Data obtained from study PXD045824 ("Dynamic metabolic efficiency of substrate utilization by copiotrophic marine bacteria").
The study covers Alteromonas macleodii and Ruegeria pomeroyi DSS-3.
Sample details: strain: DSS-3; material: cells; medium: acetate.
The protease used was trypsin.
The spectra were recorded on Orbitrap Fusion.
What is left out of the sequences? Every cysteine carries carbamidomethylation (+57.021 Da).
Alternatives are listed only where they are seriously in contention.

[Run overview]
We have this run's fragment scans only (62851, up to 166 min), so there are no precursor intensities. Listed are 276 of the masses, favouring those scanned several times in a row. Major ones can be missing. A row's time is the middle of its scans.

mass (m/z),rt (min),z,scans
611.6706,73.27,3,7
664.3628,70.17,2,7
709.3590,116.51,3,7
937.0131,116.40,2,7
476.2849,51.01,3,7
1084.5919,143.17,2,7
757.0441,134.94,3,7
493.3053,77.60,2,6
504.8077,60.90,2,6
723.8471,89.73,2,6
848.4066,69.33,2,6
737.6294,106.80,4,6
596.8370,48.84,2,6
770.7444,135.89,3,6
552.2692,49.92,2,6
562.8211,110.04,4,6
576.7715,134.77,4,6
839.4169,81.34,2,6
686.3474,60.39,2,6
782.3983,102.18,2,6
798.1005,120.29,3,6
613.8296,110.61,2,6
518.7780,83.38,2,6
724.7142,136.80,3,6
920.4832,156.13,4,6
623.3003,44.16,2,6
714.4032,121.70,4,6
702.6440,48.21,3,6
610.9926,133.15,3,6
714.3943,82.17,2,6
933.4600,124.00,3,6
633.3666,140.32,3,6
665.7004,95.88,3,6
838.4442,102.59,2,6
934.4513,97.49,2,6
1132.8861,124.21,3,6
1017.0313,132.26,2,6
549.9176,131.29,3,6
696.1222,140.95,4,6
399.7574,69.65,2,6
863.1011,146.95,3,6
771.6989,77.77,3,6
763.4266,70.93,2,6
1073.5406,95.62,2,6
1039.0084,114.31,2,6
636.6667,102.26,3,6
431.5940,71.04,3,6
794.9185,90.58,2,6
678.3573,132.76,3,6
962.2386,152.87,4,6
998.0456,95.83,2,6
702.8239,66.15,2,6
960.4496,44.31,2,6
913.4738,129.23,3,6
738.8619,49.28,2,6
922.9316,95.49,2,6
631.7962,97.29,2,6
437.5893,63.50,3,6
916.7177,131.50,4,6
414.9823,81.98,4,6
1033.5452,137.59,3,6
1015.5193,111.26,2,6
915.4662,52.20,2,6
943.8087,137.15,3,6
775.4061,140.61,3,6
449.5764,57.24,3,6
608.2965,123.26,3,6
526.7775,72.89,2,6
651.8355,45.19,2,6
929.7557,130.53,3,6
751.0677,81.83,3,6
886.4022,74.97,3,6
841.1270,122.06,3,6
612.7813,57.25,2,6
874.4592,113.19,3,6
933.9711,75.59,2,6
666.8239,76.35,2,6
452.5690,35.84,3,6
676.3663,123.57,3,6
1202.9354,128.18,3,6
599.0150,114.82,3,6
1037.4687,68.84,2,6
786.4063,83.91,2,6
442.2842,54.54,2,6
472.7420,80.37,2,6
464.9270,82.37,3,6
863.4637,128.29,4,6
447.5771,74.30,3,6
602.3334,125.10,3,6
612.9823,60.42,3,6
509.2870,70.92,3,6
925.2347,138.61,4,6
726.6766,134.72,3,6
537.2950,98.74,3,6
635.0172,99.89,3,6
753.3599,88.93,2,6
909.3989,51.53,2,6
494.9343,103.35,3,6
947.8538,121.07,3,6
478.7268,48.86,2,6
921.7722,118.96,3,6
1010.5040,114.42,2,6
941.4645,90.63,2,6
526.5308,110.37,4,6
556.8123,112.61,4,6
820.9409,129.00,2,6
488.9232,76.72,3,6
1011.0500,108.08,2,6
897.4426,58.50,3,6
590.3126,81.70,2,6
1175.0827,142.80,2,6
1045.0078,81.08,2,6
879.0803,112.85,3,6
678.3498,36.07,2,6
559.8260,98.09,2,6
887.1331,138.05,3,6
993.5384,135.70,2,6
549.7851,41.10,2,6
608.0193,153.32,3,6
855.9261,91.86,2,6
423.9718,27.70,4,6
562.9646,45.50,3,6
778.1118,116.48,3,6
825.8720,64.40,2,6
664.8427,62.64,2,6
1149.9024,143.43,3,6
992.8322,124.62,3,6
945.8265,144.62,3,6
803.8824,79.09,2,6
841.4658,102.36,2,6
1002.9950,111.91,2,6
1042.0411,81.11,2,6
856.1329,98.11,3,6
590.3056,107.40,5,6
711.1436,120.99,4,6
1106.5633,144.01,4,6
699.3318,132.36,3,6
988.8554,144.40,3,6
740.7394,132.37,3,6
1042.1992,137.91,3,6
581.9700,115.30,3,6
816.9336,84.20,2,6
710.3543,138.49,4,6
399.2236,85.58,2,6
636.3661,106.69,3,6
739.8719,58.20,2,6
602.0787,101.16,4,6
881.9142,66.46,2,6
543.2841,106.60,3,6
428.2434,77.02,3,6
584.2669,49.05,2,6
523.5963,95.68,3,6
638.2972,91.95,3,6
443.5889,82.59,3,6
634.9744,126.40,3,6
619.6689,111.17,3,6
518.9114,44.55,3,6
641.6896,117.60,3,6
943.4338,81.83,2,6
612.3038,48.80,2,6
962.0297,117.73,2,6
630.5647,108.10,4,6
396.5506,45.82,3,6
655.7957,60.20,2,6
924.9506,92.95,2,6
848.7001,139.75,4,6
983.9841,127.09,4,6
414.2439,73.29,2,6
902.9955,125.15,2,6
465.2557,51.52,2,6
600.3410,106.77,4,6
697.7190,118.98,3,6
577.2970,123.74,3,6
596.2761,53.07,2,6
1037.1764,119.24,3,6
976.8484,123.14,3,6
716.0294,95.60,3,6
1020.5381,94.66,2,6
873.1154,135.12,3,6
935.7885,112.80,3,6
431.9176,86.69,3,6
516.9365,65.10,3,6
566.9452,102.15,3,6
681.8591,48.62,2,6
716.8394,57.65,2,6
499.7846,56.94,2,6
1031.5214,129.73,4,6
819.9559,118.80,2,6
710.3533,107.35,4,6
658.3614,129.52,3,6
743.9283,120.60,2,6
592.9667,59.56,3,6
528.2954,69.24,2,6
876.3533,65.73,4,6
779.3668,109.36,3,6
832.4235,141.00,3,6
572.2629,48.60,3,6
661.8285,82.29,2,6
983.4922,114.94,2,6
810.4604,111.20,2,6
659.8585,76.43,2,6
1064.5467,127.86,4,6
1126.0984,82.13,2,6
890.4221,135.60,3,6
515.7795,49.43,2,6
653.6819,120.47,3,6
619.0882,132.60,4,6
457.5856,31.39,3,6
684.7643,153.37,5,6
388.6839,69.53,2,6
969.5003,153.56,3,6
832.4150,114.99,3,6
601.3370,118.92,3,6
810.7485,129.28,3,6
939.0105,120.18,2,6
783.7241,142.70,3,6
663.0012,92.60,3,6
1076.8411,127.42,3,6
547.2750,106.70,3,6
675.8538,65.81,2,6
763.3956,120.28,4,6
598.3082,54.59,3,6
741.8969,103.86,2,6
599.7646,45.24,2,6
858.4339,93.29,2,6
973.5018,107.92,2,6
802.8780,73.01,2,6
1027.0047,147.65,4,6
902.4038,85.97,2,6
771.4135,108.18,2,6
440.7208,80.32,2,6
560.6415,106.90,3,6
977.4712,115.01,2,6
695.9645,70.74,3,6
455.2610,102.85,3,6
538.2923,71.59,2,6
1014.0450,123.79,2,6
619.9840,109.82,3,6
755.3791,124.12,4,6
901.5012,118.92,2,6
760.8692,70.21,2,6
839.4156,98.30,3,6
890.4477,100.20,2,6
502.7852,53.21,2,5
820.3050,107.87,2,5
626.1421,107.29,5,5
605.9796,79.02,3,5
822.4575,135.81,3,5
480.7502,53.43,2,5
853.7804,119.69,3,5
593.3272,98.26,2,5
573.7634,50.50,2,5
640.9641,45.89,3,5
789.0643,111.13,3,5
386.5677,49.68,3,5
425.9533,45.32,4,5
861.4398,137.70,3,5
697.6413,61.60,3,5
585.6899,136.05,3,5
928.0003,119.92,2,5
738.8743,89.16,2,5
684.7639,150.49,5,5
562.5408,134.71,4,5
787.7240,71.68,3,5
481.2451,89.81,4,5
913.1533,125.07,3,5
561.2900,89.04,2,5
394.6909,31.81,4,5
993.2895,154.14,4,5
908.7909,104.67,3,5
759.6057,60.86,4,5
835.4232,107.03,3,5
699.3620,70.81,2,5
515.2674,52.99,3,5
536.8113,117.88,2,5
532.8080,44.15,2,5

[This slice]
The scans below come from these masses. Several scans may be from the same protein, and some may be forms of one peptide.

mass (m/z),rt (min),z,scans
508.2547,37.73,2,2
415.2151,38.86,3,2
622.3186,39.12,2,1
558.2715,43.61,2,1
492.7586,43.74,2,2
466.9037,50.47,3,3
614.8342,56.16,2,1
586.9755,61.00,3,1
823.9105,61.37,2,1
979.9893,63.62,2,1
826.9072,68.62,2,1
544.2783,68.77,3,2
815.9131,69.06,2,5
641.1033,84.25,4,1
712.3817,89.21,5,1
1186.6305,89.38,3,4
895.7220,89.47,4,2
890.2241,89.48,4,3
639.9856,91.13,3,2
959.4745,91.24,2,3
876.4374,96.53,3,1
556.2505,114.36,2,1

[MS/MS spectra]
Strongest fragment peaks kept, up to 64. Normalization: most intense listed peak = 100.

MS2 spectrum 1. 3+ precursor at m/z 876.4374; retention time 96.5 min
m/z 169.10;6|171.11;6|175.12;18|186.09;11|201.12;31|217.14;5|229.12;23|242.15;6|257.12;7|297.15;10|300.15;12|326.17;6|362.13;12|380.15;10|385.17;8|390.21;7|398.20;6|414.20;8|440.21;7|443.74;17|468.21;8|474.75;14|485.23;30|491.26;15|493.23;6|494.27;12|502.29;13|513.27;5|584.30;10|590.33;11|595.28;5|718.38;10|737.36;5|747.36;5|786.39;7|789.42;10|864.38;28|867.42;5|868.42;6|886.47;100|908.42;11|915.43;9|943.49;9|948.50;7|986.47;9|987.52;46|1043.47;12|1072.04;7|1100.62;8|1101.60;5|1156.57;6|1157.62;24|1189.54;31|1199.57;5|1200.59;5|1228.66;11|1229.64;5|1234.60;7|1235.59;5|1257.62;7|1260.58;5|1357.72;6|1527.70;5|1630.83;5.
Suggested sequence: DIANAPSAEKAMAEAGITPAQVTGTGR (99%)
Fragment annotation:
| m/z | ion |
|---|---|
| 169.10 | AP internal |
| 171.11 | GI internal |
| 175.12 | y1 |
| 186.09 | AN internal |
| 201.12 | a2 |
| 229.12 | b2 |
| 242.15 | AGI internal |
| 257.12 | ANA internal |
| 297.15 | PAQ internal |
| 300.15 | b3 |
| 385.17 | PSAE internal |
| 390.21 | y4 |
| 398.20 | TPAQ internal |
| 414.20 | b4 |
| 443.74 | y9++ |
| 468.21 | b5-NH3 |
| 485.23 | b5 |
| 491.26 | y5 |
| 494.27 | y10++ |
| 513.27 | PSAEK internal |
| 584.30 | PSAEKA internal |
| 590.33 | y6 |
| 718.38 | y7 |
| 789.42 | y8 |
| 886.47 | y9 |
| 987.52 | y10 |
| 1072.04 | y22++ |
| 1100.62 | y11 |
| 1157.62 | y12 |
| 1199.57 | b12 |
| 1228.66 | y13 |
| 1357.72 | y14 |
| 1527.70 | b16 |
| 1630.83 | y17 |
Apparently also in the isolation window: DTYLAPIDPNFGGCGR, 2+, precursor 876.90. Ions: b3 380.15, b4 493.23, y8 864.38, y11 1189.54, y12 1260.58

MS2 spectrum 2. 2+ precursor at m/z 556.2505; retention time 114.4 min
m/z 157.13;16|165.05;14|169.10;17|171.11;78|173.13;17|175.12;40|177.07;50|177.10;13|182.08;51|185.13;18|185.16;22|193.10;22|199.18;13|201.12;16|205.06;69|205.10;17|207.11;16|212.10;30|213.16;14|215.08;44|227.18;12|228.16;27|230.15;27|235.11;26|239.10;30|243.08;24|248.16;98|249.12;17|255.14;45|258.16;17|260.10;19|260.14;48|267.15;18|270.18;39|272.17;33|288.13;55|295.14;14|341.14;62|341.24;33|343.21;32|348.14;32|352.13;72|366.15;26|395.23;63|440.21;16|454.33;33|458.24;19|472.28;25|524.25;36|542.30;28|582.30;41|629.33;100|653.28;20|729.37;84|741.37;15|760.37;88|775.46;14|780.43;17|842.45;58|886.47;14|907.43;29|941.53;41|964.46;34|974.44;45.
Suggested sequence: M[Oxidation]GFMSFFTK (99%)
Fragment annotation:
| m/z | ion |
|---|---|
| 177.07 | a2 |
| 205.06 | b2 |
| 230.15 | y2-H2O |
| 248.16 | y2 |
| 288.13 | b3-CH4SO |
| 348.14 | FMS-H2O internal |
| 352.13 | b3 |
| 366.15 | FMS internal |
| 395.23 | y3 |
| 542.30 | y4 |
| 629.33 | y5 |
| 653.28 | b6-CH4SO |
| 760.37 | y6 |
| 907.43 | y7 |
| 964.46 | y8 |

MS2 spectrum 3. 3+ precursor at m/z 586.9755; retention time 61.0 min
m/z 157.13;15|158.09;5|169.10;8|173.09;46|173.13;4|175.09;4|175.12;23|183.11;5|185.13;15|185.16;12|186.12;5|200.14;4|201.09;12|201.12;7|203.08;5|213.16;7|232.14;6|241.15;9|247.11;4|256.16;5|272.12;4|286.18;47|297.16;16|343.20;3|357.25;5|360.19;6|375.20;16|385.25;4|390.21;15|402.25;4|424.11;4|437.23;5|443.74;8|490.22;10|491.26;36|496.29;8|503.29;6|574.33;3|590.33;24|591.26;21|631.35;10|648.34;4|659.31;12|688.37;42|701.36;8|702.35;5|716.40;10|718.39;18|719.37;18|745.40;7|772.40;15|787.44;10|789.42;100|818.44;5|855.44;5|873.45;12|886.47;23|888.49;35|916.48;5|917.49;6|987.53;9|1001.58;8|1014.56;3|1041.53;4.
Relative to scan 1, this peptide measures about 868.39 Da lighter. Shared peaks include that scan's y4, y5, y6, y7, y8, y9, y9++ and y10. Moved by the same mass: scan 1's b16 to 659.31 (b7 here).
Suggested sequence: KAMAEAGITPAQVTGTGR (99%)
Fragment annotation:
| m/z | ion |
|---|---|
| 158.09 | y1-NH3 |
| 169.10 | PA internal |
| 173.09 | AE-CO internal |
| 173.13 | VT-CO internal |
| 175.09 | AM-CO internal |
| 175.12 | y1 |
| 183.11 | b2-NH3 |
| 200.14 | b2 |
| 201.09 | AE internal |
| 201.12 | VT internal |
| 203.08 | AM internal |
| 232.14 | y2 |
| 272.12 | AEA internal |
| 297.16 | PAQ internal |
| 390.21 | y4 |
| 437.23 | b9++ |
| 443.74 | y9++ |
| 491.26 | y5 |
| 590.33 | y6 |
| 659.31 | b7 |
| 701.36 | y7-NH3 |
| 718.39 | y7 |
| 772.40 | b8 |
| 789.42 | y8 |
| 855.44 | b9-H2O |
| 873.45 | b9 |
| 886.47 | y9 |
| 987.53 | y10 |
| 1041.53 | b11 |

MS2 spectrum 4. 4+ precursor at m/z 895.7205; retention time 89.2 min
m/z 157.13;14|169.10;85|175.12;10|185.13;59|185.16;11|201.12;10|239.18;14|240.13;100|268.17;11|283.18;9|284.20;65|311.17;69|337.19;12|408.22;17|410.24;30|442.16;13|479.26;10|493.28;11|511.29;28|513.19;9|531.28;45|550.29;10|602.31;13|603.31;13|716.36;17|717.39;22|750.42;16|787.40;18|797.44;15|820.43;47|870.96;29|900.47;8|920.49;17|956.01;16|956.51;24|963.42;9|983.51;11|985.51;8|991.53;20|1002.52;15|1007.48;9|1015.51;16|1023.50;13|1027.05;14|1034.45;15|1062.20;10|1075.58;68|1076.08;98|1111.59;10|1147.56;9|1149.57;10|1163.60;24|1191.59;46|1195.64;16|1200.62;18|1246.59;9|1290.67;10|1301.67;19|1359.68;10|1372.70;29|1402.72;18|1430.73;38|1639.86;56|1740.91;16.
Suggested sequence: not identified

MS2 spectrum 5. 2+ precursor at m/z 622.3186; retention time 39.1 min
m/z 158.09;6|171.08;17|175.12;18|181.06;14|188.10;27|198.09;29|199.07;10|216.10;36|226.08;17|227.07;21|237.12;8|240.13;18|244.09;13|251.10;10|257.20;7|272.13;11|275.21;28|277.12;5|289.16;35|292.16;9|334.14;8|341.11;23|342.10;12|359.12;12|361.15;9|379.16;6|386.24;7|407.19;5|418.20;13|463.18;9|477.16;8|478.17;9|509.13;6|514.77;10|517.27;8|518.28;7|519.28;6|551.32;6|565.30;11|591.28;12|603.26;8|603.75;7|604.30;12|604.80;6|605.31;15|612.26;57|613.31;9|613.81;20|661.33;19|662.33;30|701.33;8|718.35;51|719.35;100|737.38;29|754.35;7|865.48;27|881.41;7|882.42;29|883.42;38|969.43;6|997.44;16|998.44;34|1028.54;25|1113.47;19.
Suggested sequence: NTYKDAFEKK (99%)
Fragment annotation:
| m/z | ion |
|---|---|
| 188.10 | a2 |
| 198.09 | b2-H2O |
| 199.07 | b2-NH3 |
| 216.10 | b2 |
| 257.20 | y2-H2O |
| 275.21 | y2 |
| 334.14 | DAF internal |
| 361.15 | b3-H2O |
| 379.16 | b3 |
| 386.24 | y3-H2O |
| 407.19 | YKD internal |
| 463.18 | DAFE internal |
| 514.77 | y8++ |
| 551.32 | y4 |
| 565.30 | y9++ |
| 613.31 | prec-H2O++ |
| 613.81 | prec-NH3++ |
| 737.38 | y6 |
| 865.48 | y7 |
| 969.43 | b8 |
| 1028.54 | y8 |

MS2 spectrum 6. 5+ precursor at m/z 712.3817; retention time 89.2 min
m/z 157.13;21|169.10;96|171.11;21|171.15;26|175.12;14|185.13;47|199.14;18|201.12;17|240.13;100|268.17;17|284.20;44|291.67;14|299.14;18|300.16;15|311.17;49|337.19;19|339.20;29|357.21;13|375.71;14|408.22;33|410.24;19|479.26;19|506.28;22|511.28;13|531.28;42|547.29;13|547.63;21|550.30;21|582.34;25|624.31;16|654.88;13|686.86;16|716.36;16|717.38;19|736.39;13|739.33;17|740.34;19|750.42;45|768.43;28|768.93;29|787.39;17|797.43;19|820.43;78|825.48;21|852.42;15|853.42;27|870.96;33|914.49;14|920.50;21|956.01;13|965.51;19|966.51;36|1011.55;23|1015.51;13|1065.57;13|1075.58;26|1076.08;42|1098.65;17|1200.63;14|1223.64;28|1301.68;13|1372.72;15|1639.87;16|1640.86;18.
Suggested sequence: LAVISGSASGASPAPAAPAAAVTPAVATGKDIANAPSAEK (90%)
Fragment annotation:
| m/z | ion |
|---|---|
| 157.13 | a2 |
| 185.13 | b2 |
| 240.13 | APA internal |
| 268.17 | PAV internal |
| 284.20 | b3 |
| 300.16 | DIA internal |
| 311.17 | APAA internal |
| 337.19 | PAPA internal |
| 339.20 | PAVA internal |
| 408.22 | PAPAA internal |
| 410.24 | PAAAV internal |
| 479.26 | PAAPAA internal |
| 511.28 | PAAAVT internal |
| 531.28 | y5 |
| 547.29 | y17+++ |
| 547.63 | y17+++ isotope |
| 686.86 | y14++ |
| 716.36 | y7 |
| 717.38 | y23+++ |
| 736.39 | y15++ |
| 768.43 | b9-H2O |
| 787.39 | y8 |
| 820.43 | y17++ |
| 870.96 | y18++ |
| 914.49 | b11 |
| 920.50 | y19++ |
| 956.01 | y20++ |
| 1015.51 | y10 |
| 1075.58 | y23++ |
| 1076.08 | y23++ isotope |
| 1200.63 | y12 |
| 1301.68 | y13 |
| 1372.72 | y14 |
| 1639.87 | y17 |
| 1640.86 | y17 isotope |
Apparently also in the isolation window: VVGTVLLDGTAYGR, 2+, precursor 710.89. Ions: y1 175.12, b2 199.14, b4 357.21, y6 624.31, y7 739.33, y8 852.42, y9 965.51

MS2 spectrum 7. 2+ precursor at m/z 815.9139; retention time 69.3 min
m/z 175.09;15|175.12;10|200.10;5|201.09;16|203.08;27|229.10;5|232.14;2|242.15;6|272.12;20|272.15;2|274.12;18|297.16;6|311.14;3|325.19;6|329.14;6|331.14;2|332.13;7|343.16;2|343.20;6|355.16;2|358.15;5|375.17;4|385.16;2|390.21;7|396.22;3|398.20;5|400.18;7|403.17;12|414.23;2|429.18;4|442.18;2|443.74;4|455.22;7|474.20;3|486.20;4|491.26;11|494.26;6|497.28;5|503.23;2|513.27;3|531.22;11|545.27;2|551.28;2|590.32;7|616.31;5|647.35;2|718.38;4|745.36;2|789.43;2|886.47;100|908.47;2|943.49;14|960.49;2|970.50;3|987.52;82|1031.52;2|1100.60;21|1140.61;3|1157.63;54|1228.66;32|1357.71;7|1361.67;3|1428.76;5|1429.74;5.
Compared with scan 3, the neutral mass is about 128.09 Da lighter. Shared peaks include scan 3's y4, y5, y6, y7, y8, y9, y9++ and y10. Moved by the same mass: that scan's b7 to 531.22 (b6 here), b9 to 745.36 (b8 here).
Suggested sequence: AMAEAGITPAQVTGTGR (99%)
Fragment annotation:
| m/z | ion |
|---|---|
| 175.09 | a2 |
| 175.12 | y1 |
| 200.10 | AQ internal |
| 201.09 | AE internal |
| 203.08 | b2 |
| 232.14 | y2 |
| 242.15 | AGI internal |
| 272.12 | AEA internal |
| 274.12 | b3 |
| 297.16 | PAQ internal |
| 329.14 | AEAG internal |
| 332.13 | MAE internal |
| 343.20 | AGIT internal |
| 375.17 | a4 |
| 385.16 | b4-H2O |
| 390.21 | y4 |
| 396.22 | PAQV internal |
| 398.20 | TPAQ internal |
| 403.17 | b4 |
| 443.74 | y9++ |
| 474.20 | b5 |
| 491.26 | y5 |
| 494.26 | y10++ |
| 503.23 | a6 |
| 531.22 | b6 |
| 590.32 | y6 |
| 718.38 | y7 |
| 745.36 | b8 |
| 789.43 | y8 |
| 886.47 | y9 |
| 970.50 | y10-NH3 |
| 987.52 | y10 |
| 1100.60 | y11 |
| 1140.61 | y12-NH3 |
| 1157.63 | y12 |
| 1228.66 | y13 |
| 1357.71 | y14 |

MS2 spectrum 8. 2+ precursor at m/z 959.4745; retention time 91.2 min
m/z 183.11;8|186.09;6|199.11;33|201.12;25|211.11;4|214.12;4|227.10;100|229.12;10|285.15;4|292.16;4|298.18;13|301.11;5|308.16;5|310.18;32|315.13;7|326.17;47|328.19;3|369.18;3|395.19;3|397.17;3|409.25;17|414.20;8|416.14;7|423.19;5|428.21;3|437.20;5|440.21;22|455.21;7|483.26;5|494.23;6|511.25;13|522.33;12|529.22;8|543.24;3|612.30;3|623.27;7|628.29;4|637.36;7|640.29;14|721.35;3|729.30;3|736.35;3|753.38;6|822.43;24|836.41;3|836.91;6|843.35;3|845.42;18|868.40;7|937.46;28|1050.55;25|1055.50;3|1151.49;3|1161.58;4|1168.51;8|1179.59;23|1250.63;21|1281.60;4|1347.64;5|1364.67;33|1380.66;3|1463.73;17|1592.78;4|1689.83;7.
Suggested sequence: EVPEVNAEIDGQDIVYK (99%)
Fragment annotation:
| m/z | ion |
|---|---|
| 186.09 | NA internal |
| 199.11 | PE-CO internal |
| 201.12 | a2 |
| 211.11 | b2-H2O |
| 214.12 | VN internal |
| 227.10 | PE internal |
| 229.12 | b2 |
| 285.15 | VNA internal |
| 292.16 | y2-H2O |
| 298.18 | a3 |
| 301.11 | DGQ internal |
| 308.16 | b3-H2O |
| 310.18 | y2 |
| 315.13 | NAE internal |
| 326.17 | b3 |
| 328.19 | DIV internal |
| 409.25 | y3 |
| 414.20 | EVNA internal |
| 416.14 | DGQD internal |
| 428.21 | NAEI internal |
| 437.20 | b4-H2O |
| 440.21 | PEVN internal |
| 455.21 | b4 |
| 511.25 | PEVNA internal |
| 522.33 | y4 |
| 637.36 | y5 |
| 640.29 | PEVNAE internal |
| 721.35 | b7-H2O |
| 822.43 | y7 |
| 836.41 | y15-H2O++ |
| 836.91 | y15-NH3++ |
| 845.42 | y15++ |
| 868.40 | b8 |
| 937.46 | y8 |
| 1050.55 | y9 |
| 1161.58 | y10-H2O |
| 1179.59 | y10 |
| 1250.63 | y11 |
| 1281.60 | b12 |
| 1347.64 | y12-NH3 |
| 1364.67 | y12 |
| 1463.73 | y13 |
| 1592.78 | y14 |
| 1689.83 | y15 |

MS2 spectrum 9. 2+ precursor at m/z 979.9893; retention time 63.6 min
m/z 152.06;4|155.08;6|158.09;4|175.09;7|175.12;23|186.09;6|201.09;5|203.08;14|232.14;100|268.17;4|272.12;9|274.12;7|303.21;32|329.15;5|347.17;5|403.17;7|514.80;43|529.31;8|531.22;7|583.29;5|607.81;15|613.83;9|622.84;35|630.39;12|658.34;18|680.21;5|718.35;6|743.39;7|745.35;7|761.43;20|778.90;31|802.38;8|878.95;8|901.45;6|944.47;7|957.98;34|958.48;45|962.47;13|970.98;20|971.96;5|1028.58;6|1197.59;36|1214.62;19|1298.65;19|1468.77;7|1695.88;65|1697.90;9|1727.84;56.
Compared with scan 7, the neutral mass is about 328.15 Da heavier. Recurring here: scan 7's b2, b3, b4, b6, b8, y1 and y2. Shifted by that mass, divided by the ion's charge: scan 7's y4 to 718.35 (y7 here), y9 to 1214.62 (y12 here), y9++ to 607.81 (y12++ here), y10++ to 658.34 (y13++ here).
Suggested sequence: AMAEAGITPAQVTGTGRDGR (99%)
Fragment annotation:
| m/z | ion |
|---|---|
| 158.09 | y1-NH3 |
| 175.09 | a2 |
| 175.12 | y1 |
| 201.09 | AE internal |
| 203.08 | b2 |
| 232.14 | y2 |
| 272.12 | AEA internal |
| 274.12 | b3 |
| 347.17 | y3 |
| 403.17 | b4 |
| 531.22 | b6 |
| 607.81 | y12++ |
| 658.34 | y13++ |
| 718.35 | y7 |
| 743.39 | y15++ |
| 745.35 | b8 |
| 778.90 | y16++ |
| 802.38 | y8-NH3 |
| 878.95 | y18++ |
| 901.45 | y9-NH3 |
| 944.47 | y19++ |
| 970.98 | prec-H2O++ |
| 1197.59 | y12-NH3 |
| 1214.62 | y12 |
| 1298.65 | b14 |
| 1468.77 | y15-NH3 |
| 1727.84 | b18 |

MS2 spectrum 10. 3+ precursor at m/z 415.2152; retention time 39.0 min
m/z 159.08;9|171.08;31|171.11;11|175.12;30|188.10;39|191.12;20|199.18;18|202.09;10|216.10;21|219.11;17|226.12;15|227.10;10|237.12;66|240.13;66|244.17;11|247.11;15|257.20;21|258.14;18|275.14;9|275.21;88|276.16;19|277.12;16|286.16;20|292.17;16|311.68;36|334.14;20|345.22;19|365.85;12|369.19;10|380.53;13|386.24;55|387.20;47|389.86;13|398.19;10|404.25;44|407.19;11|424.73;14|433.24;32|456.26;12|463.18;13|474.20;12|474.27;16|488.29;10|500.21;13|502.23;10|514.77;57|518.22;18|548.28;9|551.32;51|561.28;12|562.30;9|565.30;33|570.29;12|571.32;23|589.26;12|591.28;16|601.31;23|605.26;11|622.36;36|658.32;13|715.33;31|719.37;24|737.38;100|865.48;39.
Same neutral mass as scan 5, in a different charge state and at about the same time. Recurring here: scan 5's b2, y2, y4, y6, y7, y8++ and y9++.
Suggested sequence: NTYKDAFEKK (99%)
Fragment annotation:
| m/z | ion |
|---|---|
| 188.10 | a2 |
| 191.12 | AF-CO internal |
| 216.10 | b2 |
| 219.11 | AF internal |
| 240.13 | EK-H2O internal |
| 257.20 | y2-H2O |
| 258.14 | EK internal |
| 275.21 | y2 |
| 276.16 | y4++ |
| 277.12 | FE internal |
| 292.17 | YK internal |
| 311.68 | y5++ |
| 334.14 | DAF internal |
| 386.24 | y3-H2O |
| 404.25 | y3 |
| 407.19 | YKD internal |
| 424.73 | y7-NH3++ |
| 433.24 | y7++ |
| 463.18 | DAFE internal |
| 514.77 | y8++ |
| 551.32 | y4 |
| 565.30 | y9++ |
| 605.26 | b5-NH3 |
| 622.36 | y5 |
| 719.37 | y6-H2O |
| 737.38 | y6 |
| 865.48 | y7 |

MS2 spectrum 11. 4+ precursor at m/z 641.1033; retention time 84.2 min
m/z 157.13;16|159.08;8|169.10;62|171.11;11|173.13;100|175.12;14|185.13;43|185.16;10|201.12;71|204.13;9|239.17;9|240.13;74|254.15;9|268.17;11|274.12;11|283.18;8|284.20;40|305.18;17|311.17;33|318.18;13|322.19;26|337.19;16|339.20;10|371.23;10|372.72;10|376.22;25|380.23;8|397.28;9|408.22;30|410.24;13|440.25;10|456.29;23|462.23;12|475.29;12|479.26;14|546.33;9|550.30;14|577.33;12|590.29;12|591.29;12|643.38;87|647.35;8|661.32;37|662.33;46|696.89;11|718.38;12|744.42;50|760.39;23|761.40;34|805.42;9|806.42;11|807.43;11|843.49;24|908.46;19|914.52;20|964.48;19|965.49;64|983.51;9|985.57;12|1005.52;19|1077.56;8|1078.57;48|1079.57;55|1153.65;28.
Compared with scan 6, this peptide measures about 996.49 Da lighter. Recurring here: scan 6's b2 and b3. Moved by the same mass, divided by the ion's charge: scan 6's y12 to 204.13 (y2 here), y13 to 305.18 (y3 here), y17 to 643.38 (y7 here), y17++ to 322.19 (y7++ here), y18++ to 372.72 (y8++ here).
Suggested sequence: LAVISGSASGASPAPAAPAAAVTPAVATGK (99%)
Fragment annotation:
| m/z | ion |
|---|---|
| 157.13 | a2 |
| 185.13 | b2 |
| 204.13 | y2 |
| 240.13 | APA internal |
| 268.17 | PAV internal |
| 284.20 | b3 |
| 305.18 | y3 |
| 311.17 | APAA internal |
| 322.19 | y7++ |
| 337.19 | PAPA internal |
| 339.20 | PAVA internal |
| 371.23 | AVIS internal |
| 372.72 | y8++ |
| 376.22 | y4 |
| 397.28 | b4 |
| 408.22 | PAPAA internal |
| 410.24 | PAAAV internal |
| 440.25 | PAVAT internal |
| 475.29 | y5 |
| 479.26 | PAAPAA internal |
| 546.33 | y6 |
| 577.33 | y13++ |
| 643.38 | y7 |
| 696.89 | y16++ |
| 744.42 | y8 |
| 843.49 | y9 |
| 983.51 | b12-H2O |
| 985.57 | y11 |
| 1153.65 | y13 |

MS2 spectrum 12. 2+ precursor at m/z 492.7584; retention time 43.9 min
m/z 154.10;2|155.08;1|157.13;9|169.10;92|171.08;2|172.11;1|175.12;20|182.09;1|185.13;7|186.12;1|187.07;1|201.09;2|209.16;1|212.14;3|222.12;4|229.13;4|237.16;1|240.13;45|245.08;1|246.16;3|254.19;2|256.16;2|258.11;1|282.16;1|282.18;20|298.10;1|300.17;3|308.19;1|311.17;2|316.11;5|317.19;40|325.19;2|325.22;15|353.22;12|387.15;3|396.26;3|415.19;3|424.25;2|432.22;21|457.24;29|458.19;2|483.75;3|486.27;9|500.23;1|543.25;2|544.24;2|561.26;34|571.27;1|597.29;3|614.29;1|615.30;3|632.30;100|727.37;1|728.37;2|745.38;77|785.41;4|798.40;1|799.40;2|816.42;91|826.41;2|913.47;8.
Suggested sequence: APALAEDAAR (99%)
Fragment annotation:
| m/z | ion |
|---|---|
| 157.13 | AL-CO internal |
| 169.10 | b2 |
| 175.12 | y1 |
| 185.13 | AL internal |
| 187.07 | DA internal |
| 201.09 | AE internal |
| 212.14 | a3 |
| 222.12 | b3-H2O |
| 229.13 | y2-NH3 |
| 240.13 | b3 |
| 245.08 | ED internal |
| 246.16 | y2 |
| 256.16 | ALA internal |
| 258.11 | DAA internal |
| 282.18 | PAL internal |
| 298.10 | AED-H2O internal |
| 300.17 | y3-NH3 |
| 316.11 | AED internal |
| 317.19 | y3 |
| 325.22 | a4 |
| 353.22 | b4 |
| 387.15 | AEDA internal |
| 396.26 | a5 |
| 415.19 | y4-NH3 |
| 424.25 | b5 |
| 432.22 | y4 |
| 457.24 | y9++ |
| 483.75 | prec-H2O++ |
| 543.25 | y5-H2O |
| 544.24 | y5-NH3 |
| 561.26 | y5 |
| 597.29 | PALAED internal |
| 614.29 | y6-H2O |
| 632.30 | y6 |
| 727.37 | y7-H2O |
| 745.38 | y7 |
| 798.40 | y8-H2O |
| 816.42 | y8 |
| 913.47 | y9 |

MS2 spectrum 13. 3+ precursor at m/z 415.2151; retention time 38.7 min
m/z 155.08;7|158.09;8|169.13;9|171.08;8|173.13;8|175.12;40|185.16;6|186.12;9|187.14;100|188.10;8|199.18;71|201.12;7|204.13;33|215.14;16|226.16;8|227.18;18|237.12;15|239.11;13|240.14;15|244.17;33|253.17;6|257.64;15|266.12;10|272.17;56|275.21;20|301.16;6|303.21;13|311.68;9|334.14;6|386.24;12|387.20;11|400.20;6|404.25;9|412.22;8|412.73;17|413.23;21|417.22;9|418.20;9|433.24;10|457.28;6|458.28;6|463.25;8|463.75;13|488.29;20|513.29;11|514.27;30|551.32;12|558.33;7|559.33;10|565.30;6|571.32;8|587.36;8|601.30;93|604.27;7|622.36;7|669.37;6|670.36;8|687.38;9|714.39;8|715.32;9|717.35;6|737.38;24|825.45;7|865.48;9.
Same precursor as scan 10 and at about the same time. Recurring here: scan 10's y3, y4, y5, y5++, y6, y7, y7++ and y9++.
Suggested sequence: NTYKDAFEKK (90%)
Fragment annotation:
| m/z | ion |
|---|---|
| 188.10 | a2 |
| 275.21 | y2 |
| 311.68 | y5++ |
| 386.24 | y3-H2O |
| 404.25 | y3 |
| 433.24 | y7++ |
| 551.32 | y4 |
| 565.30 | y9++ |
| 604.27 | b5-H2O |
| 622.36 | y5 |
| 737.38 | y6 |
| 865.48 | y7 |

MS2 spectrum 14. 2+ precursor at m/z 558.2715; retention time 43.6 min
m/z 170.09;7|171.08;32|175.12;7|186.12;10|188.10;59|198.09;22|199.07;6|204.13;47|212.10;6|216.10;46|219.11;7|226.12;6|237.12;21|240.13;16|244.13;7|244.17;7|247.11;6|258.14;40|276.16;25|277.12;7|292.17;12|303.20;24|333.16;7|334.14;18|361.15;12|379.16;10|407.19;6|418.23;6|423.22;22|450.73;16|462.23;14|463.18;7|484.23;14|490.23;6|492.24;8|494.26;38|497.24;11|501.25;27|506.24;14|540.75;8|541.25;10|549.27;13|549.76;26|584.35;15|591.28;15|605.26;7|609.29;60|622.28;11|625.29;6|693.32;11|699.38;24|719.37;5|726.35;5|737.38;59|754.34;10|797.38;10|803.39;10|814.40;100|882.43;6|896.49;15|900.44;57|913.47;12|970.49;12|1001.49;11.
Against scan 5, the neutral mass is about 128.09 Da lighter. The peaks in common include that scan's b2 and b3. Shifted by that mass, divided by the ion's charge: that scan's y4 to 423.22 (y3 here), y6 to 609.29 (y5 here), y7 to 737.38 (y6 here), y8 to 900.44 (y7 here), y8++ to 450.73 (y7++ here).
Suggested sequence: NTYKDAFEK (99%)
Fragment annotation:
| m/z | ion |
|---|---|
| 188.10 | a2 |
| 198.09 | b2-H2O |
| 199.07 | b2-NH3 |
| 216.10 | b2 |
| 219.11 | AF internal |
| 244.13 | KD internal |
| 258.14 | y2-H2O |
| 276.16 | y2 |
| 277.12 | FE internal |
| 292.17 | YK internal |
| 334.14 | DAF internal |
| 361.15 | b3-H2O |
| 379.16 | b3 |
| 407.19 | YKD internal |
| 423.22 | y3 |
| 450.73 | y7++ |
| 462.23 | KDAF internal |
| 490.23 | b4-NH3 |
| 492.24 | y8-H2O++ |
| 494.26 | y4 |
| 501.25 | y8++ |
| 549.27 | prec-H2O++ |
| 549.76 | prec-NH3++ |
| 591.28 | y5-H2O |
| 605.26 | b5-NH3 |
| 609.29 | y5 |
| 622.28 | b5 |
| 693.32 | b6 |
| 719.37 | y6-H2O |
| 737.38 | y6 |
| 882.43 | y7-H2O |
| 900.44 | y7 |
| 1001.49 | y8 |
Apparently also in the isolation window: RNVTIDDVGK, 2+, precursor 558.80. Ions: y2 204.13, y3 303.20, y4 418.23, b5 584.35, b6 699.38, b7 814.40, b8 913.47, b9 970.49

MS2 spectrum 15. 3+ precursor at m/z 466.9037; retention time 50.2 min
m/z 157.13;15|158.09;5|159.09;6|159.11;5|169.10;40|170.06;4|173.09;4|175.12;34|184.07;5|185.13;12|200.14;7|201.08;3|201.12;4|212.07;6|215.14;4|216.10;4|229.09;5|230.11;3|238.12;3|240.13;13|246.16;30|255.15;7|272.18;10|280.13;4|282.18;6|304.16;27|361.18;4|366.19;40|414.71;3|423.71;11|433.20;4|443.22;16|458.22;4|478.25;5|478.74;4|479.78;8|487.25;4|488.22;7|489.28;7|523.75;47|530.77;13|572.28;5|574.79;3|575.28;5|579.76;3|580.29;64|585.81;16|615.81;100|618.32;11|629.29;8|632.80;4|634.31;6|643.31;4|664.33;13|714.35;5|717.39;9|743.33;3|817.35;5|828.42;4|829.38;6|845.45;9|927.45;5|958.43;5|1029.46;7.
Compared with scan 12, this peptide measures about 414.19 Da heavier. Shared peaks include scan 12's b2, b3 and y1. Moved by the same mass, divided by the ion's charge: scan 12's y9++ to 664.33 (y12++ here).
Suggested sequence: APALAEDAAREER (99%)
Fragment annotation:
| m/z | ion |
|---|---|
| 157.13 | AL-CO internal |
| 158.09 | y1-NH3 |
| 169.10 | b2 |
| 173.09 | AE-CO internal |
| 175.12 | y1 |
| 185.13 | AL internal |
| 201.08 | AE internal |
| 240.13 | b3 |
| 282.18 | PAL internal |
| 304.16 | y2 |
| 366.19 | y6++ |
| 423.71 | y7++ |
| 433.20 | y3 |
| 443.22 | y12+++ |
| 488.22 | y8++ |
| 523.75 | y9++ |
| 572.28 | y4-NH3 |
| 580.29 | y10++ |
| 615.81 | y11++ |
| 643.31 | y5-NH3 |
| 664.33 | y12++ |
| 714.35 | y6-NH3 |
| 829.38 | y7-NH3 |
| 958.43 | y8-NH3 |
| 1029.46 | y9-NH3 |

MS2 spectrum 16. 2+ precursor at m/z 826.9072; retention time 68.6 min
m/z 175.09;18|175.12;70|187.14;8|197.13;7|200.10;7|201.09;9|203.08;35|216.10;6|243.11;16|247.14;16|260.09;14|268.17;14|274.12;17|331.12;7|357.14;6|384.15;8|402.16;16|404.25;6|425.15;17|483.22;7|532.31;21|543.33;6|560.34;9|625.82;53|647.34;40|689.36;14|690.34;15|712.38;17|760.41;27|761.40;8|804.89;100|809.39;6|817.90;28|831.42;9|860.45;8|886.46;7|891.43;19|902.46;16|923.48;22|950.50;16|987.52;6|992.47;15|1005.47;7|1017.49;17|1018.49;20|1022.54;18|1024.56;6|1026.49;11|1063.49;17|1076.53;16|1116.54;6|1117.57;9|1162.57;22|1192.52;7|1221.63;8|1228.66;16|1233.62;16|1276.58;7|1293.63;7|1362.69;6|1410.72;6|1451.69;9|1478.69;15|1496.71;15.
Relative to scan 7, this peptide measures about 21.99 Da heavier. Recurring here: scan 7's b2, b3, y1, y9, y10 and y13. Moved by the same mass: scan 7's b4 to 425.15.
Suggested sequence: AMAEAGITPAQVTGTGR + a sodium ion in place of a proton (+21.982 Da) (site open) (90%)
Fragment annotation:
| m/z | ion |
|---|---|
| 175.09 | a2 |
| 175.12 | y1 |
| 203.08 | b2 |
| 216.10 | GTG internal |
| 274.12 | b3 |
| 425.15 | b4 |
| 690.34 | y14++ |
| 817.90 | prec-H2O++ |
| 886.46 | y9 |
| 987.52 | y10 |
| 1063.49 | b11 |
| 1228.66 | y13 |
| 1478.69 | b16 |

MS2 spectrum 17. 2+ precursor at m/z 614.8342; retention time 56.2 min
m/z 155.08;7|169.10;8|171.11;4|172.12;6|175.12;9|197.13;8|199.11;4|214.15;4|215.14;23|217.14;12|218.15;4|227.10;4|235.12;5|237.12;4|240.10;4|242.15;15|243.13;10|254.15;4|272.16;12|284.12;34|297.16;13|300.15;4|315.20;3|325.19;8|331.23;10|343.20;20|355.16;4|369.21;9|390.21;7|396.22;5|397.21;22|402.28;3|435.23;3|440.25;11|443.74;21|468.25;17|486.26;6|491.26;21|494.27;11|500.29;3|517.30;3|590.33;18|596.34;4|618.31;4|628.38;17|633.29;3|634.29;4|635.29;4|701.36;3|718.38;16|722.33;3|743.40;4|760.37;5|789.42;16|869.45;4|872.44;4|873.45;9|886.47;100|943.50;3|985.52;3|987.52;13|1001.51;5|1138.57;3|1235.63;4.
Compared with scan 7, this peptide measures about 402.16 Da lighter. The peaks in common include scan 7's y5, y6, y7, y8, y9, y9++, y10 and y10++. Moved by the same mass: scan 7's b8 to 343.20 (b4 here).
Suggested sequence: AGITPAQVTGTGR (99%)
Fragment annotation:
| m/z | ion |
|---|---|
| 169.10 | PA internal |
| 171.11 | GI internal |
| 175.12 | y1 |
| 197.13 | IT-H2O internal |
| 199.11 | TP internal |
| 214.15 | a3 |
| 215.14 | IT internal |
| 242.15 | b3 |
| 254.15 | GIT-H2O internal |
| 272.16 | GIT internal |
| 297.16 | PAQ internal |
| 315.20 | a4 |
| 325.19 | b4-H2O |
| 343.20 | b4 |
| 369.21 | GITP internal |
| 390.21 | y4 |
| 396.22 | PAQV internal |
| 435.23 | y9-NH3++ |
| 440.25 | b5 |
| 443.74 | y9++ |
| 491.26 | y5 |
| 494.27 | y10++ |
| 590.33 | y6 |
| 701.36 | y7-NH3 |
| 718.38 | y7 |
| 789.42 | y8 |
| 869.45 | y9-NH3 |
| 886.47 | y9 |
| 987.52 | y10 |

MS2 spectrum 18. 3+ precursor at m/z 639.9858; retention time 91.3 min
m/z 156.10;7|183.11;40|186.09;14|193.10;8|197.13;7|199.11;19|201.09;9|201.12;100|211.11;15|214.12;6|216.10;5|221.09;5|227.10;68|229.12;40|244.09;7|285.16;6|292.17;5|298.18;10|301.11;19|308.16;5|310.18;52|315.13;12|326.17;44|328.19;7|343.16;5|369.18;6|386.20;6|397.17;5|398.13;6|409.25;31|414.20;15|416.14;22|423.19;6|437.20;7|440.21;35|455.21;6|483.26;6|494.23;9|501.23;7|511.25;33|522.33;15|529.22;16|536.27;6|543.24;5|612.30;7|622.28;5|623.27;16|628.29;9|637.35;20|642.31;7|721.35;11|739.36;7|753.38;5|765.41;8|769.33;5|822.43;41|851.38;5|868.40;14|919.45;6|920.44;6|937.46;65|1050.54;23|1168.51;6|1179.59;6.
The same neutral mass as scan 8, at another charge and at about the same time. Recurring here: that scan's y2, y3, y4, y5, y7, y8, y9 and y10.
Suggested sequence: EVPEVNAEIDGQDIVYK (99%)
Fragment annotation:
| m/z | ion |
|---|---|
| 186.09 | NA internal |
| 197.13 | VP internal |
| 199.11 | PE-CO internal |
| 201.09 | AE internal |
| 201.12 | a2 |
| 211.11 | b2-H2O |
| 214.12 | VN internal |
| 216.10 | QD-CO internal |
| 227.10 | PE internal |
| 229.12 | b2 |
| 244.09 | QD internal |
| 285.16 | VNA internal |
| 292.17 | y2-H2O |
| 298.18 | a3 |
| 301.11 | DGQ internal |
| 308.16 | b3-H2O |
| 310.18 | y2 |
| 315.13 | NAE internal |
| 326.17 | b3 |
| 328.19 | DIV internal |
| 343.16 | EVN internal |
| 409.25 | y3 |
| 414.20 | EVNA internal |
| 416.14 | DGQD internal |
| 437.20 | b4-H2O |
| 440.21 | PEVN internal |
| 455.21 | b4 |
| 522.33 | y4 |
| 536.27 | b5-H2O |
| 637.35 | y5 |
| 721.35 | b7-H2O |
| 739.36 | b7 |
| 765.41 | y6 |
| 822.43 | y7 |
| 851.38 | b8-NH3 |
| 868.40 | b8 |
| 919.45 | y8-H2O |
| 920.44 | y8-NH3 |
| 937.46 | y8 |
| 1050.54 | y9 |
| 1179.59 | y10 |

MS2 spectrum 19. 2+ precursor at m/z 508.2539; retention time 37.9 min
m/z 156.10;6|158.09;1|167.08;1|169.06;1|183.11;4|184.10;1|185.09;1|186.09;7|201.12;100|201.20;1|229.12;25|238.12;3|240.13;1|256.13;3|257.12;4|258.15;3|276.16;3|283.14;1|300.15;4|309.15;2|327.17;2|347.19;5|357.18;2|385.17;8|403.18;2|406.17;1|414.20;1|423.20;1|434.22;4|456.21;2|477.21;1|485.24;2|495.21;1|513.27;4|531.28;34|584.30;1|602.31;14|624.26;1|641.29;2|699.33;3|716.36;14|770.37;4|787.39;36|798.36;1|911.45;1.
Relative to scan 1, the neutral mass is about 1611.80 Da lighter. The peaks in common include that scan's b2, b3, b4 and b5.
Suggested sequence: DIANAPSAEK (99%)
Fragment annotation:
| m/z | ion |
|---|---|
| 158.09 | AN-CO internal |
| 167.08 | PS-H2O internal |
| 185.09 | PS internal |
| 186.09 | AN internal |
| 201.12 | a2 |
| 229.12 | b2 |
| 238.12 | APS-H2O internal |
| 256.13 | APS internal |
| 257.12 | ANA internal |
| 258.15 | y2-H2O |
| 276.16 | y2 |
| 283.14 | NAP internal |
| 300.15 | b3 |
| 327.17 | APSA internal |
| 347.19 | y3 |
| 385.17 | PSAE internal |
| 414.20 | b4 |
| 434.22 | y4 |
| 485.24 | b5 |
| 513.27 | y5-H2O |
| 531.28 | y5 |
| 584.30 | y6-H2O |
| 602.31 | y6 |
| 699.33 | y7-NH3 |
| 716.36 | y7 |
| 770.37 | y8-NH3 |
| 787.39 | y8 |

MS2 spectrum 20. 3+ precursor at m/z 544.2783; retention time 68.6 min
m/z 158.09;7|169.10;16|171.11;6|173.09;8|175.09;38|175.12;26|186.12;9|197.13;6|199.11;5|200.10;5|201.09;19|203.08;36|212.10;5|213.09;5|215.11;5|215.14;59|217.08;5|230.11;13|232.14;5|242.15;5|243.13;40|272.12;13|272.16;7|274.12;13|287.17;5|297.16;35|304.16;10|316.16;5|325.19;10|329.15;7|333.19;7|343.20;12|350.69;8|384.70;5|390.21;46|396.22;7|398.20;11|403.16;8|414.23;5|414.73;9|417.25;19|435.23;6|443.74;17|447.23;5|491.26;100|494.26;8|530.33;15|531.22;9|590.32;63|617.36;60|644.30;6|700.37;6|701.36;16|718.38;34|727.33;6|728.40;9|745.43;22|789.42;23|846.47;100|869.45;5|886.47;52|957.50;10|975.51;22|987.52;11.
The same neutral mass as scan 7, at another charge. Shared peaks include that scan's y5, y6, y7, y8, y9, y9++, y10 and y10++.
Suggested sequence: AMAEAGITPAQVTGTGR (99%)
Fragment annotation:
| m/z | ion |
|---|---|
| 158.09 | y1-NH3 |
| 169.10 | PA internal |
| 171.11 | GI internal |
| 173.09 | AE-CO internal |
| 175.09 | a2 |
| 175.12 | y1 |
| 197.13 | IT-H2O internal |
| 199.11 | TP internal |
| 200.10 | AQ internal |
| 201.09 | AE internal |
| 203.08 | b2 |
| 215.11 | y2-NH3 |
| 215.14 | IT internal |
| 232.14 | y2 |
| 242.15 | AGI internal |
| 272.12 | AEA internal |
| 272.16 | GIT internal |
| 274.12 | b3 |
| 297.16 | PAQ internal |
| 316.16 | y3-NH3 |
| 329.15 | AEAG internal |
| 333.19 | y3 |
| 343.20 | AGIT internal |
| 350.69 | y7-H2O++ |
| 390.21 | y4 |
| 396.22 | PAQV internal |
| 398.20 | TPAQ internal |
| 403.16 | b4 |
| 435.23 | y9-NH3++ |
| 443.74 | y9++ |
| 491.26 | y5 |
| 494.26 | y10++ |
| 531.22 | b6 |
| 590.32 | y6 |
| 644.30 | b7 |
| 700.37 | y7-H2O |
| 701.36 | y7-NH3 |
| 718.38 | y7 |
| 789.42 | y8 |
| 869.45 | y9-NH3 |
| 886.47 | y9 |
| 987.52 | y10 |
Apparently also in the isolation window: LETQSLLER, 2+, precursor 544.80. Ions: b2 243.13, y2 304.16, y3 417.25, y4 530.33, y5 617.36, y7 846.47, y8 975.51

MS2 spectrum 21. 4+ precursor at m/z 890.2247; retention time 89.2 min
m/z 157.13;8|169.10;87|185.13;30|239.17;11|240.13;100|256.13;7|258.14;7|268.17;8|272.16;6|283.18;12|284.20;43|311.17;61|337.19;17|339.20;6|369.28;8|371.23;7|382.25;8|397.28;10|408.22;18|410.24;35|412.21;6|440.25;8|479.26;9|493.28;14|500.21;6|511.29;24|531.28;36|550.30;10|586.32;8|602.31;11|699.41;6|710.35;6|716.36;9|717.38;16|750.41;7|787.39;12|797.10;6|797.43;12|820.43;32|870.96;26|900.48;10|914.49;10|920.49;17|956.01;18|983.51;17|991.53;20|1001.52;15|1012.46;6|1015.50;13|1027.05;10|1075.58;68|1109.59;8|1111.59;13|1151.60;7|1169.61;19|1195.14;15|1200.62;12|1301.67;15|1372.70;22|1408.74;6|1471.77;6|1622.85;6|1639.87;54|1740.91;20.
The same neutral mass as scan 6, in a different charge state and at about the same time. Recurring here: scan 6's y14, y17, y17++, y18++, y19++, y20++, y23++ and y23+++.
Suggested sequence: LAVISGSASGASPAPAAPAAAVTPAVATGKDIANAPSAEK (99%)
Fragment annotation:
| m/z | ion |
|---|---|
| 157.13 | a2 |
| 169.10 | PA internal |
| 185.13 | b2 |
| 240.13 | APA internal |
| 256.13 | ASP internal |
| 258.14 | y2-H2O |
| 268.17 | PAV internal |
| 272.16 | AVT internal |
| 284.20 | b3 |
| 311.17 | APAA internal |
| 337.19 | PAPA internal |
| 339.20 | PAVA internal |
| 369.28 | a4 |
| 371.23 | AVIS internal |
| 397.28 | b4 |
| 408.22 | PAPAA internal |
| 410.24 | PAAAV internal |
| 440.25 | PAVAT internal |
| 479.26 | PAAPAA internal |
| 511.29 | PAAAVT internal |
| 531.28 | y5 |
| 602.31 | y6 |
| 699.41 | b8 |
| 716.36 | y7 |
| 717.38 | y23+++ |
| 787.39 | y8 |
| 797.10 | y26+++ |
| 797.43 | y26+++ isotope |
| 820.43 | y17++ |
| 870.96 | y18++ |
| 900.48 | y9 |
| 914.49 | b11 |
| 920.49 | y19++ |
| 956.01 | y20++ |
| 983.51 | b12-H2O |
| 991.53 | y21++ |
| 1001.52 | b12 |
| 1015.50 | y10 |
| 1027.05 | y22++ |
| 1075.58 | y23++ |
| 1151.60 | b14-H2O |
| 1169.61 | b14 |
| 1195.14 | y26++ |
| 1200.62 | y12 |
| 1301.67 | y13 |
| 1372.70 | y14 |
| 1408.74 | b17 |
| 1471.77 | y15 |
| 1622.85 | y17-NH3 |
| 1639.87 | y17 |
| 1740.91 | y18 |

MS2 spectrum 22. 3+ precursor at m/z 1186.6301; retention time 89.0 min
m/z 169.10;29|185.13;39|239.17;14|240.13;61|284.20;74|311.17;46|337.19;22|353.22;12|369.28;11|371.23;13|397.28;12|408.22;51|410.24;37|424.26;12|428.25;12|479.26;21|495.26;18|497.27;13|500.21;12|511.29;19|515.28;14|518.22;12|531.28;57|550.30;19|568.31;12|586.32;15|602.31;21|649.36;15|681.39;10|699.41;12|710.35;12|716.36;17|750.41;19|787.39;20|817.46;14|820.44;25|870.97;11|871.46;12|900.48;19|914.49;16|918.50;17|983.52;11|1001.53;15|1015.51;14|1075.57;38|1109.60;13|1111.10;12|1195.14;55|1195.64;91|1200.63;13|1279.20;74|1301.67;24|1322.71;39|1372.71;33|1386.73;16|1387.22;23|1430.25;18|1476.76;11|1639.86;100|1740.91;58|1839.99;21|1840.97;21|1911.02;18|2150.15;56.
Same neutral mass as scan 21, at another charge and at about the same time. Recurring here: that scan's y13, y14, y17, y17++, y18, y18++, y23++ and y26++.
Suggested sequence: LAVISGSASGASPAPAAPAAAVTPAVATGKDIANAPSAEK (99%)
Fragment annotation:
| m/z | ion |
|---|---|
| 169.10 | PA internal |
| 185.13 | b2 |
| 240.13 | APA internal |
| 284.20 | b3 |
| 311.17 | APAA internal |
| 337.19 | PAPA internal |
| 369.28 | a4 |
| 371.23 | AVIS internal |
| 397.28 | b4 |
| 408.22 | PAPAA internal |
| 410.24 | PAAAV internal |
| 428.25 | KDIA internal |
| 479.26 | PAAPAA internal |
| 497.27 | PAVATG internal |
| 511.29 | PAAAVT internal |
| 531.28 | y5 |
| 602.31 | y6 |
| 681.39 | b8-H2O |
| 699.41 | b8 |
| 716.36 | y7 |
| 787.39 | y8 |
| 820.44 | y17++ |
| 870.97 | y18++ |
| 900.48 | y9 |
| 914.49 | b11 |
| 983.52 | b12-H2O |
| 1001.53 | b12 |
| 1015.51 | y10 |
| 1075.57 | y23++ |
| 1111.10 | y24++ |
| 1195.14 | y26++ |
| 1195.64 | y26++ isotope |
| 1200.63 | y12 |
| 1279.20 | y28++ |
| 1301.67 | y13 |
| 1322.71 | y29++ |
| 1372.71 | y14 |
| 1386.73 | y31++ |
| 1430.25 | y32++ |
| 1639.86 | y17 |
| 1740.91 | y18 |
| 1839.99 | y19 |
| 1911.02 | y20 |
| 2150.15 | y23 |

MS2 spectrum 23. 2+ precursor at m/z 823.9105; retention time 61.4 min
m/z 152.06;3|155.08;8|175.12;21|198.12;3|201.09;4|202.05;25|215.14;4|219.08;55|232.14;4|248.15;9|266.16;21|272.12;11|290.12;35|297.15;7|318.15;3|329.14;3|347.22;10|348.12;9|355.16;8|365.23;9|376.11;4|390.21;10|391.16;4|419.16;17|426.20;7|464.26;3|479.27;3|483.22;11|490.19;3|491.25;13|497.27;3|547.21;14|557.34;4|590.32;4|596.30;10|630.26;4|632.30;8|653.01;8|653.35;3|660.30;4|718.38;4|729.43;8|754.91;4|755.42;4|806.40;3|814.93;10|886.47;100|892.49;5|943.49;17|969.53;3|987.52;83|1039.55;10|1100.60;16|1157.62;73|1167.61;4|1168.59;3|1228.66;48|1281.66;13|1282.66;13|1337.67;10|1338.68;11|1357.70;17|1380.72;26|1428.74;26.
Relative to scan 7, this peptide measures about 15.99 Da heavier. Shared peaks include scan 7's y6, y7, y9, y10, y11, y12, y13 and y14. Shifted by that mass: scan 7's b2 to 219.08, b3 to 290.12, b4 to 419.16, b5 to 490.19, b6 to 547.21.
Suggested sequence: AM[Oxidation]AEAGITPAQVTGTGR (99%)
Fragment annotation:
| m/z | ion |
|---|---|
| 155.08 | b2-CH4SO |
| 175.12 | y1 |
| 201.09 | AE internal |
| 215.14 | IT internal |
| 219.08 | b2 |
| 232.14 | y2 |
| 272.12 | AEA internal |
| 290.12 | b3 |
| 297.15 | PAQ internal |
| 329.14 | AEAG internal |
| 348.12 | M[Oxidation]AE internal |
| 355.16 | b4-CH4SO |
| 390.21 | y4 |
| 391.16 | a4 |
| 419.16 | b4 |
| 426.20 | b5-CH4SO |
| 483.22 | b6-CH4SO |
| 490.19 | b5 |
| 491.25 | y5 |
| 497.27 | PAQVT internal |
| 547.21 | b6 |
| 590.32 | y6 |
| 596.30 | b7-CH4SO |
| 632.30 | a7 |
| 660.30 | b7 |
| 718.38 | y7 |
| 886.47 | y9 |
| 987.52 | y10 |
| 1100.60 | y11 |
| 1157.62 | y12 |
| 1228.66 | y13 |
| 1357.70 | y14 |
| 1428.74 | y15 |
Apparently also in the isolation window: HKVNQFYTAPTAIR, 2+, precursor 823.44. Ions: b2 266.16, b3 365.23, b4 479.27, y5 557.34, y7 729.43, y8 892.49, y9 1039.55, y10 1167.61, y11 1281.66, y12 1380.72

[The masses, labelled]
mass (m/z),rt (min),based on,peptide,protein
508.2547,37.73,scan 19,DIANAPSAEK,sucB
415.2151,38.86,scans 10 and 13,NTYKDAFEKK,sucB
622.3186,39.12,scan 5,NTYKDAFEKK,sucB
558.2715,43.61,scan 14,NTYKDAFEK,sucB
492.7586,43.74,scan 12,APALAEDAAR,sucB
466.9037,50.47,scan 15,APALAEDAAREER,sucB
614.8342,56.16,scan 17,AGITPAQVTGTGR,sucB
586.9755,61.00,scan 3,KAMAEAGITPAQVTGTGR,sucB
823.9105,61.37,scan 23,AM[Oxidation]AEAGITPAQVTGTGR,sucB
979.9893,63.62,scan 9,AMAEAGITPAQVTGTGRDGR,sucB
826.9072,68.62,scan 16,AMAEAGITPAQVTGTGR + a sodium ion in place of a proton (+21.982 Da) (site open),sucB
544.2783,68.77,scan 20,AMAEAGITPAQVTGTGR,sucB
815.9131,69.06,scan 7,AMAEAGITPAQVTGTGR,sucB
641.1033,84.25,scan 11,LAVISGSASGASPAPAAPAAAVTPAVATGK,sucB
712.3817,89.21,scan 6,LAVISGSASGASPAPAAPAAAVTPAVATGKDIANAPSAEK,sucB
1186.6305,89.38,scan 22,LAVISGSASGASPAPAAPAAAVTPAVATGKDIANAPSAEK,sucB
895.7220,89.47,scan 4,unlabelled,-
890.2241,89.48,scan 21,LAVISGSASGASPAPAAPAAAVTPAVATGKDIANAPSAEK,sucB
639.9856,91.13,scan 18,EVPEVNAEIDGQDIVYK,sucB
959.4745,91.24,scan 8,EVPEVNAEIDGQDIVYK,sucB
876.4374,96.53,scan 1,DIANAPSAEKAMAEAGITPAQVTGTGR,sucB
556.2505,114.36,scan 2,M[Oxidation]GFMSFFTK,sucB

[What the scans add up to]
- Scans 1, 2, 3, 5, 6, 7, 8, 9, 10, 11, 12, 13, 14, 15, 16, 17, 18, 19, 20, 21, 22 and 23: 14 peptides of Dihydrolipoyllysine-residue succinyltransferase component of 2-oxoglutarate dehydrogenase complex (sucB, Q5LXC8). These scans cover residues 172-231, 263-275, 315-324, 329-337 and 345-361 of its 502 residues.